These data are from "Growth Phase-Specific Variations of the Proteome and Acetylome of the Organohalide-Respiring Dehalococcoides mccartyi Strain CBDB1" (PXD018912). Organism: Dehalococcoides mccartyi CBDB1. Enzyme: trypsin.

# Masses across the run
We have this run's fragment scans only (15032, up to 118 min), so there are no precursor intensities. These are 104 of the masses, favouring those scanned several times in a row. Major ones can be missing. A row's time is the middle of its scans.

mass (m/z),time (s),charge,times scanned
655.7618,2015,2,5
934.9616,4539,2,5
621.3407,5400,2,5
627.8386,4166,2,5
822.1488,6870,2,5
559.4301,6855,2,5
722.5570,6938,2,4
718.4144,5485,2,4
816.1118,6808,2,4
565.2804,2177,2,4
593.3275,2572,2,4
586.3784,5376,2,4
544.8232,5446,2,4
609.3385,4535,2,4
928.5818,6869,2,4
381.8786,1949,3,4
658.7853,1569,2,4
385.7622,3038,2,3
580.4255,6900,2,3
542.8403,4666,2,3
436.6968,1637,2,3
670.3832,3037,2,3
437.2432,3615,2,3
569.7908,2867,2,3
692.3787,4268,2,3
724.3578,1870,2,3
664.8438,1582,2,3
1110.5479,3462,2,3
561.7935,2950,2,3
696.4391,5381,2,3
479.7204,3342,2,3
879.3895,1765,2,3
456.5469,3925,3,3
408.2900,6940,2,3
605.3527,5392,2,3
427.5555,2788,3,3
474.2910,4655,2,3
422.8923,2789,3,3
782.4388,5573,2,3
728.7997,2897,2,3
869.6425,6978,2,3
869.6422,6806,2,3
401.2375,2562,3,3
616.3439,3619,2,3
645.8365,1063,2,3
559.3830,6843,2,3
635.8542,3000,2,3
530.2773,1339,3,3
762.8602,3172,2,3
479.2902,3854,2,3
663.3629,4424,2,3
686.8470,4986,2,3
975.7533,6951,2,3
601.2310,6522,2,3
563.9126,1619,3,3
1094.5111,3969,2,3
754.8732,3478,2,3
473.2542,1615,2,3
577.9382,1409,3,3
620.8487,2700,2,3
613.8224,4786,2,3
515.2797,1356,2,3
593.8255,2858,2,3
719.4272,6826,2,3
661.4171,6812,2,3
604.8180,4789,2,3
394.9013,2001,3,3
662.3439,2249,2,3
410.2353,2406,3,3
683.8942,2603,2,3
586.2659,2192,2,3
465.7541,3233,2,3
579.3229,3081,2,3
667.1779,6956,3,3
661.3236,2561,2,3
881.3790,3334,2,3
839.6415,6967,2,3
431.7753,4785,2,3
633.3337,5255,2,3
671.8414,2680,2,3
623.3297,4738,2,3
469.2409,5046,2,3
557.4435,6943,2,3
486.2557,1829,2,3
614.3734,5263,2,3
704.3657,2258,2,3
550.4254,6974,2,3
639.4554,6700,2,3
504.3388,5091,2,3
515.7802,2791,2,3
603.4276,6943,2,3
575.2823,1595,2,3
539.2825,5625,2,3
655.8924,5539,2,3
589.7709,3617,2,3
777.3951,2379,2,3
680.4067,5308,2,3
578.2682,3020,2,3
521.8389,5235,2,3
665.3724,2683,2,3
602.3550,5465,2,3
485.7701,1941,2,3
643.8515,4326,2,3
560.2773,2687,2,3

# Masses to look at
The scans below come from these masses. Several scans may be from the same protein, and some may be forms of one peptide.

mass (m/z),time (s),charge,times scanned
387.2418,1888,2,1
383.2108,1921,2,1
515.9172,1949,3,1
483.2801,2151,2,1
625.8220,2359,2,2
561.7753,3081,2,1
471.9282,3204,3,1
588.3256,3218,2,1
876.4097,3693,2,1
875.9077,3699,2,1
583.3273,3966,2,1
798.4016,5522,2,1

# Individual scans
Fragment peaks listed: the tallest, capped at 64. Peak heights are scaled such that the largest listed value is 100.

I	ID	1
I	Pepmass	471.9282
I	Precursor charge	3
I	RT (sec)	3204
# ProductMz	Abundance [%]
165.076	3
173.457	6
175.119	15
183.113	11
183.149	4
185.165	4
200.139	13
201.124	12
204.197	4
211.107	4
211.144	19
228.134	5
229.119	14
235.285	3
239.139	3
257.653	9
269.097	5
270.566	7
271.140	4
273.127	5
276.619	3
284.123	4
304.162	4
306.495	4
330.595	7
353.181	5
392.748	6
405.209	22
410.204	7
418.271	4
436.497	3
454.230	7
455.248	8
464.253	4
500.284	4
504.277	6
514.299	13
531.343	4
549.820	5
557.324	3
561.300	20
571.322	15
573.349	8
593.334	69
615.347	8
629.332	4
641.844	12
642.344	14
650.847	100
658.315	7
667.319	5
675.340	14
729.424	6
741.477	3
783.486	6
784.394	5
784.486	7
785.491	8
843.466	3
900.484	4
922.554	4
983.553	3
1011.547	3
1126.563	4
Best hit: LDSVRLDTPLER, confident, 99%
Ions assigned:
175.119  y1
304.162  y2
514.299  y4
257.653  y4++
615.347  y5
843.466  y7
500.284  y8++
549.820  y9++
593.334  y10++
650.847  y11++
229.119  b2
571.322  b5
900.484  b8
641.844  y11-H2O++
211.107  b2-H2O
201.124  a2
183.149  internal PL-CO
211.144  internal PL
642.344  y11-H2O++ isotope

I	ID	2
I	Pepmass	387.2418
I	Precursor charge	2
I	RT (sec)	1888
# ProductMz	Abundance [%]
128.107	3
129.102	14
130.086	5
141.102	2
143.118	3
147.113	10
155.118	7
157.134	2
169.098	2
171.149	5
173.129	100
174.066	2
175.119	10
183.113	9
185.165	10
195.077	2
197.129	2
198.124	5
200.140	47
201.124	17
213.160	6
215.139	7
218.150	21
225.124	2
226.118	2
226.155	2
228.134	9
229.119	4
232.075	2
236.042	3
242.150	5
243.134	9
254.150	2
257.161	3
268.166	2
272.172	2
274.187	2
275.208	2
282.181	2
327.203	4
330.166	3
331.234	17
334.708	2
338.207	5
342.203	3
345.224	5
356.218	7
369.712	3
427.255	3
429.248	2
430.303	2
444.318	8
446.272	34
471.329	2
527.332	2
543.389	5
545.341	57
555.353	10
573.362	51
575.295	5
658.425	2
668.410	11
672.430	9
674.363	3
Best hit: TVEILAK, confident, 99%
Ions assigned:
147.113  y1
218.150  y2
331.234  y3
444.318  y4
573.362  y5
672.430  y6
201.124  b2
330.166  b3
129.102  y1-H2O
130.086  y1-NH3
200.140  y2-H2O
555.353  y5-H2O
183.113  b2-H2O
173.129  a2
215.139  internal EI-CO
225.124  internal EI-H2O
229.119  internal VE
243.134  internal EI
338.207  internal EIL-H2O
342.203  internal VEI
356.218  internal EIL
427.255  internal EILA

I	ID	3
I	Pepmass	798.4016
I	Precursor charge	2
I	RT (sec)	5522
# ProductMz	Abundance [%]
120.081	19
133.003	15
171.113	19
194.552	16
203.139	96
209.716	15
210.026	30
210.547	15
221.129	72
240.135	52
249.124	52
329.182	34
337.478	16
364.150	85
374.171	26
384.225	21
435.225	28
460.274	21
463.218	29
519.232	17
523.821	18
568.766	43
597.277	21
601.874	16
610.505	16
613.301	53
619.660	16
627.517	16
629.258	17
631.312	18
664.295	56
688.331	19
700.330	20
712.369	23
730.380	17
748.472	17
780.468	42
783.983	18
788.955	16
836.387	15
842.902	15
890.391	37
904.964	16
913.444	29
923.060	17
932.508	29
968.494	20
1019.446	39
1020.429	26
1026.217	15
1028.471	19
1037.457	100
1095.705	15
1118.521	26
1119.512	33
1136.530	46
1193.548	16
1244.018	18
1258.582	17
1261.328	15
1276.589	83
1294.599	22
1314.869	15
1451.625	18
Best hit: TFDVNSPEFVGTVAL, confident, 99%
Ions assigned:
203.139  y2
460.274  y5
932.508  y9
249.124  b2
364.150  b3
463.218  b4
664.295  b6
890.391  b8
1037.457  b9
1136.530  b10
1193.548  b11
1294.599  b12
1019.446  b9-H2O
1020.429  b9-NH3
1118.521  b10-H2O
1276.589  b12-H2O
221.129  a2
435.225  a4
171.113  internal VA
329.182  internal GTVA
374.171  internal PEF
631.312  internal PEFVGT
120.081  imm(F)

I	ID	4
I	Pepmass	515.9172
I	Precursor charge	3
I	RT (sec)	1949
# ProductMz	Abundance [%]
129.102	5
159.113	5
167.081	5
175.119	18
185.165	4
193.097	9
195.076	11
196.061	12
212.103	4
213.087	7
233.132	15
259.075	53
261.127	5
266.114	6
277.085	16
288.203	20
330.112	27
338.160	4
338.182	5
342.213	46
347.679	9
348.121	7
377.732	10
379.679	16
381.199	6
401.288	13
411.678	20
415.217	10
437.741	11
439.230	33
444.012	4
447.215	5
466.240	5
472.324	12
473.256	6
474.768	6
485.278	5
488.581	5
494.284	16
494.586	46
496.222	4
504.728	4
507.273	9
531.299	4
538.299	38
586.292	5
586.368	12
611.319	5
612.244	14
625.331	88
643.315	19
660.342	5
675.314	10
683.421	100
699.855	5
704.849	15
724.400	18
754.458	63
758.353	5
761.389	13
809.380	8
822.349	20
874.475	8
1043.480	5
Best hit: M[+15.9949]LNKGDM[+15.9949]VSVTYR, confident, 99%
Ions assigned:
175.119  y1
338.182  y2
439.230  y3
538.299  y4
625.331  y5
724.400  y6
1043.480  y9
586.292  y10++
643.315  y11++
699.855  y12++
261.127  b2
675.314  b6
338.160  b6++
822.349  b7
411.678  b7++
504.728  b9++
611.319  y11-CH4SO++
758.353  b7-CH4SO
233.132  a2
494.586  parent-CH4SO+++
Likely interfering peptide: EM[+15.9949]APNAIIR [z=2] - b2 277.085, y2 288.203, b3 348.121, y3 401.288, y4 472.324, y5 586.368, y6 683.421, y7 754.458

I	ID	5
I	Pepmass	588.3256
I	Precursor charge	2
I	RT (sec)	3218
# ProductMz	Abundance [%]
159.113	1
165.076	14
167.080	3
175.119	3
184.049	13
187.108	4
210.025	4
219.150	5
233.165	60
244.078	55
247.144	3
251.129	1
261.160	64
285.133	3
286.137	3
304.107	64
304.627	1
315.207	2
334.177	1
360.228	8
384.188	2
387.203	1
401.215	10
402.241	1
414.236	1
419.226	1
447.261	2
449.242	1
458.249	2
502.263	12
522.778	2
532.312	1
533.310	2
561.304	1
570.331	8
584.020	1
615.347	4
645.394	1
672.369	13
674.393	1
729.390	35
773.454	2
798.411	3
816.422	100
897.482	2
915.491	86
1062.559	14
Best hit: IFVSGGLTPER, confident, 99%
Ions assigned:
175.119  y1
401.215  y3
502.263  y4
615.347  y5
672.369  y6
729.390  y7
816.422  y8
915.491  y9
458.249  y9++
1062.559  y10
261.160  b2
360.228  b3
447.261  b4
561.304  b6
674.393  b7
384.188  y3-NH3
798.411  y8-H2O
897.482  y9-H2O
449.242  y9-H2O++
522.778  y10-H2O++
233.165  a2
533.310  a6
159.113  internal VS-CO
187.108  internal VS
219.150  internal FV-CO
247.144  internal FV
334.177  internal FVS

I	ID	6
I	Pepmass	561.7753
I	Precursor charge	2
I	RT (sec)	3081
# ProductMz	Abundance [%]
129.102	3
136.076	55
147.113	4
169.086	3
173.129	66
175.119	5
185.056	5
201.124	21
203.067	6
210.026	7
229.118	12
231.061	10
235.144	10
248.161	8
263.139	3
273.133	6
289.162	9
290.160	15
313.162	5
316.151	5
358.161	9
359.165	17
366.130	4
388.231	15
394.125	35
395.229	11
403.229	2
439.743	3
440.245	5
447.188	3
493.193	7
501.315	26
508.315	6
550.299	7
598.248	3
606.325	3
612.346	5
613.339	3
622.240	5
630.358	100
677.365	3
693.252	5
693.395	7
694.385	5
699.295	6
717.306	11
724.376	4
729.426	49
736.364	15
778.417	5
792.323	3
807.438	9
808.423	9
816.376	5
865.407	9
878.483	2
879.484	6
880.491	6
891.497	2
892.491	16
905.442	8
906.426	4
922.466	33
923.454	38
Best hit: DDYVEIVNR, confident, 99%
Ions assigned:
175.119  y1
289.162  y2
388.231  y3
501.315  y4
630.358  y5
729.426  y6
892.491  y7
231.061  b2
394.125  b3
493.193  b4
622.240  b5
612.346  y5-H2O
717.306  b6-H2O
816.376  b7-H2O
203.067  a2
366.130  a3
229.118  internal VE
235.144  internal YV-CO
263.139  internal YV
136.076  imm(Y)
Likely interfering peptide: SLDNGQIFTK [z=2] - y1 147.113, b2 201.124, y2 248.161, b3 316.151, y3 395.229, y4 508.315, y6 693.395, y7 807.438, y8 922.466

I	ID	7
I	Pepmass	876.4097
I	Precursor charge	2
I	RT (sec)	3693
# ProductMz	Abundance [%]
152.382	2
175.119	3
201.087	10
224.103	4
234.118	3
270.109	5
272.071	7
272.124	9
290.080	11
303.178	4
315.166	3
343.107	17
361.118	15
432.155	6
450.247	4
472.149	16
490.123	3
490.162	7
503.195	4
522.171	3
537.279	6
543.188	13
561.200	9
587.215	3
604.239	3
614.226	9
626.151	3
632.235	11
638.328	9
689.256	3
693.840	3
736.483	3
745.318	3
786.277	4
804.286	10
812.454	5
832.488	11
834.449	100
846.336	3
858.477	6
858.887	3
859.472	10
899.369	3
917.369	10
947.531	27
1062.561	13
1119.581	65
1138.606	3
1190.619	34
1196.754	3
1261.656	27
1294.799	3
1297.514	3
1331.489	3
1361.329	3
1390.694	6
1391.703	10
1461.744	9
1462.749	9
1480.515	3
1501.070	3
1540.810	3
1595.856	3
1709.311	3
Best hit: EC[+57.0215]AEAAGDIPVTSFGAR with an M+1 precursor, confident, 99%
Ions assigned:
175.119  y1
303.178  y3
450.247  y4
537.279  y5
638.328  y6
834.449  y8
947.531  y9
1062.561  y10
1119.581  y11
1190.619  y12
1261.656  y13
1390.694  y14
1461.744  y15
290.080  b2
361.118  b3
490.162  b4
561.200  b5
632.235  b6
689.256  b7
804.286  b8
917.369  b9
272.071  b2-H2O
343.107  b3-H2O
472.149  b4-H2O
543.188  b5-H2O
614.226  b6-H2O
786.277  b8-H2O
604.239  a6
201.087  internal AE
272.124  internal AEA
432.155  internal C[+57.0215]AEA
1391.703  y14 isotope
1462.749  y15 isotope

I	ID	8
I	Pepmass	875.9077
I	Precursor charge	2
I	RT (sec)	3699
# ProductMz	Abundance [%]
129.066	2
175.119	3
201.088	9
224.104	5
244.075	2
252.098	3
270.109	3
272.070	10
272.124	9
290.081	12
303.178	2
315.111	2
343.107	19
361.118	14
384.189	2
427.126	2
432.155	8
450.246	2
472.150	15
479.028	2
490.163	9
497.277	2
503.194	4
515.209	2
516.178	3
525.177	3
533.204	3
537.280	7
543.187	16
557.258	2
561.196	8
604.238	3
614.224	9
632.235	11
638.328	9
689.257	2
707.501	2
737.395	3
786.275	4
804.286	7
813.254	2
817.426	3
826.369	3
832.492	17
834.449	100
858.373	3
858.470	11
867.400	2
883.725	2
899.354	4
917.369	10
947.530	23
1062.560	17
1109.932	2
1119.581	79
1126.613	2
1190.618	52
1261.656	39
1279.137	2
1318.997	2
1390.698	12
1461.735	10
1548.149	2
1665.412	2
Best hit: EC[+57.0215]AEAAGDIPVTSFGAR, confident, 99%
Ions assigned:
175.119  y1
303.178  y3
450.246  y4
537.280  y5
638.328  y6
737.395  y7
834.449  y8
947.530  y9
1062.560  y10
1119.581  y11
1190.618  y12
1261.656  y13
1390.698  y14
1461.735  y15
290.081  b2
361.118  b3
490.163  b4
561.196  b5
632.235  b6
689.257  b7
804.286  b8
917.369  b9
817.426  y8-NH3
272.070  b2-H2O
343.107  b3-H2O
472.150  b4-H2O
543.187  b5-H2O
614.224  b6-H2O
786.275  b8-H2O
899.354  b9-H2O
533.204  a5
604.238  a6
867.400  parent-NH3++
129.066  internal AG
201.088  internal AE
272.124  internal AEA
432.155  internal C[+57.0215]AEA

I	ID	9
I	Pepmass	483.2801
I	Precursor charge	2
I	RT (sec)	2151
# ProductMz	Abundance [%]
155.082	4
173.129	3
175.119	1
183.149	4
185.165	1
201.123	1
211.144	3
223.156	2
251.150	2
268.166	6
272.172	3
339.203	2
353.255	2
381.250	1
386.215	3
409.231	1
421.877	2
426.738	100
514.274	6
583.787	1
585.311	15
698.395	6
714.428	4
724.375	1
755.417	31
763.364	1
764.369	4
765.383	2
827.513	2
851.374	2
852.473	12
Best hit: IPGLAQNPR, confident, 99%
Ions assigned:
175.119  y1
272.172  y2
386.215  y3
514.274  y4
585.311  y5
698.395  y6
755.417  y7
852.473  y8
426.738  y8++
211.144  b2
268.166  b3
381.250  b4
183.149  a2
353.255  a4
155.082  internal PG
339.203  internal PGLA

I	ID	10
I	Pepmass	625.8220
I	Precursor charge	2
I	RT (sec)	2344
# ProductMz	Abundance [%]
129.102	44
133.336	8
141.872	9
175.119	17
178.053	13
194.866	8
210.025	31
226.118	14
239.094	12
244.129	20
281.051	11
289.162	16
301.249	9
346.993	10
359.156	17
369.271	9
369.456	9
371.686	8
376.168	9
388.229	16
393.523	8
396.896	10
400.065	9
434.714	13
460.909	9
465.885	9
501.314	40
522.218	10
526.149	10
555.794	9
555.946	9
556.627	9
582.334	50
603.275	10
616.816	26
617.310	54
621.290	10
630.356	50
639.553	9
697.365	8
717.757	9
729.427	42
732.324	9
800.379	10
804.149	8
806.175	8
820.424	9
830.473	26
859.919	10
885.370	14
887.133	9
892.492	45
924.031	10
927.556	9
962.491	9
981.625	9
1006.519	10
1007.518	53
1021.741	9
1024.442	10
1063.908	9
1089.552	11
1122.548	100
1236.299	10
Against scan 6, the neutral mass is about 128.09 Da heavier. The peaks in common include scan 6's y1, y2, y3, y4, y5, y6 and y7. Shifted by that mass: scan 6's b2 to 359.156 (b3 here), b3 to 522.218 (b4 here), b4 to 621.290 (b5 here).
Best hit: KDDYVEIVNR, confident, 99%
Ions assigned:
175.119  y1
289.162  y2
388.229  y3
501.314  y4
630.356  y5
729.427  y6
892.492  y7
1007.518  y8
1122.548  y9
244.129  b2
359.156  b3
522.218  b4
621.290  b5
962.491  b8
226.118  b2-H2O
603.275  b5-H2O
732.324  b6-H2O
616.816  parent-H2O++
617.310  parent-NH3++

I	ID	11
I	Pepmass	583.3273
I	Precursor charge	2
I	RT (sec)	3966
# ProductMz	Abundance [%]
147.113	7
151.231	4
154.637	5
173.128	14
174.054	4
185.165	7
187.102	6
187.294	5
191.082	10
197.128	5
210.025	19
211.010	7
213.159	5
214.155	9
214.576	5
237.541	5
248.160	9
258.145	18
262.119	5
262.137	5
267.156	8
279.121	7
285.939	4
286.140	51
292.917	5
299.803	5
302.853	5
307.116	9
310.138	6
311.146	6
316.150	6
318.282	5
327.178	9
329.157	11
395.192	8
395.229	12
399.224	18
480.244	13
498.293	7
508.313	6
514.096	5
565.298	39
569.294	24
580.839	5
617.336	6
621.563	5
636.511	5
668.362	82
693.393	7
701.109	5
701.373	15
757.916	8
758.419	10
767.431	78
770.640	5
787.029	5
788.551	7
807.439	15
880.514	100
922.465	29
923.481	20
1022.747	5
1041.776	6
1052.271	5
Best hit: DGILVVSYATK, confident, 99%
Ions assigned:
147.113  y1
248.160  y2
569.294  y5
668.362  y6
767.431  y7
880.514  y8
286.140  b3
399.224  b4
498.293  b5
258.145  a3
185.165  internal LV-CO
213.159  internal LV

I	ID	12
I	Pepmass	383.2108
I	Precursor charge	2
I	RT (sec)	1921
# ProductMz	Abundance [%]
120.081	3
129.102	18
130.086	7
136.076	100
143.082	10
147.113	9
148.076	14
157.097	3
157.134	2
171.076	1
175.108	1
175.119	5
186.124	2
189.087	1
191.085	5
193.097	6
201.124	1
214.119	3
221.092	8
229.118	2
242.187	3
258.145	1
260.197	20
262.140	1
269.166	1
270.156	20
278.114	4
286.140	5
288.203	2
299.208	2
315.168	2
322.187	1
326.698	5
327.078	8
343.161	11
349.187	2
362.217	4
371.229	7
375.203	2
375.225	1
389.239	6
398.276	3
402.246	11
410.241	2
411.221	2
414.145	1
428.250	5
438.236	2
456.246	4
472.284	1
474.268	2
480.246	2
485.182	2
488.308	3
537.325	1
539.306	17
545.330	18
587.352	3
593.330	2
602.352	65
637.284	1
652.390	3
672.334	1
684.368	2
Best hit: ATLAFDK, likely, 65%
Ions assigned:
147.113  y1
262.140  y2
480.246  y4
593.330  y5
129.102  y1-H2O
130.086  y1-NH3
120.081  imm(F)

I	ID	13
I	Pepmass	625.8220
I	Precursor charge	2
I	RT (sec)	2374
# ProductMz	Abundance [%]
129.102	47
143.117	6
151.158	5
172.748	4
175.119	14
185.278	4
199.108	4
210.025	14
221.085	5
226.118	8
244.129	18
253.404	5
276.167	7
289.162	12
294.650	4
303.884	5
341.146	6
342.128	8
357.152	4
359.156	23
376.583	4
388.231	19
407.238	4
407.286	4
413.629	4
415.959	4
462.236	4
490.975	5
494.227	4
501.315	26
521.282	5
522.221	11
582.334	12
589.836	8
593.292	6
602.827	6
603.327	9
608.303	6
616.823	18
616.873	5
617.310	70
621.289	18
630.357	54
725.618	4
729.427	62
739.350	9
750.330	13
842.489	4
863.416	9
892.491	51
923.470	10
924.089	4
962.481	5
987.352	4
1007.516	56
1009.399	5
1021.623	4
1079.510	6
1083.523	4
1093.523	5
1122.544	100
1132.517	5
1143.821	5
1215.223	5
Same precursor as scan 10. Shared peaks include scan 10's y2, y3, y4, y5, y6, y7, y8 and y9.
Best hit: KDDYVEIVNR, confident, 99%
Ions assigned:
175.119  y1
289.162  y2
388.231  y3
501.315  y4
630.357  y5
729.427  y6
892.491  y7
1007.516  y8
1122.544  y9
244.129  b2
359.156  b3
522.221  b4
621.289  b5
750.330  b6
863.416  b7
962.481  b8
226.118  b2-H2O
341.146  b3-H2O
342.128  b3-NH3
494.227  a4
593.292  a5
616.823  parent-H2O++
617.310  parent-NH3++

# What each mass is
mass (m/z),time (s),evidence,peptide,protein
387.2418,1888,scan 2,TVEILAK,pncB
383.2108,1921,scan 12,ATLAFDK (uncertain),"pncB, if the peptide is right"
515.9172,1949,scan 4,M[+15.9949]LNKGDM[+15.9949]VSVTYR,Uncharacterized protein (A0A916NVH5)
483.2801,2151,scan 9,IPGLAQNPR,pncB
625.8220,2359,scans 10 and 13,KDDYVEIVNR,Uncharacterized protein (A0A916NVH5)
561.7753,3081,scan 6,DDYVEIVNR,Uncharacterized protein (A0A916NVH5)
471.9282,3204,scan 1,LDSVRLDTPLER,pncB
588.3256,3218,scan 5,IFVSGGLTPER,pncB
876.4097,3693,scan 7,EC[+57.0215]AEAAGDIPVTSFGAR with an M+1 precursor,pncB
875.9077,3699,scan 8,EC[+57.0215]AEAAGDIPVTSFGAR,pncB
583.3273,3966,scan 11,DGILVVSYATK,Uncharacterized protein (A0A916NVH5)
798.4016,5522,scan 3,TFDVNSPEFVGTVAL,Uncharacterized protein (A0A916NVH5)

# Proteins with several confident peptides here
- Scans 1, 2, 5, 7, 8 and 9: 5 peptides of nicotinate phosphoribosyltransferase (pncB, A0A916KN85). These scans cover residues 26-32, 120-136, 228-239, 264-274 and 320-328 of its 333 residues. Scan 12 may belong here too.
- Scans 3, 4, 6, 10, 11 and 13: 5 peptides of Uncharacterized protein (cbdbA1138, A0A916NVH5). These scans cover residues 1-13 and 37-72 of its 72 residues.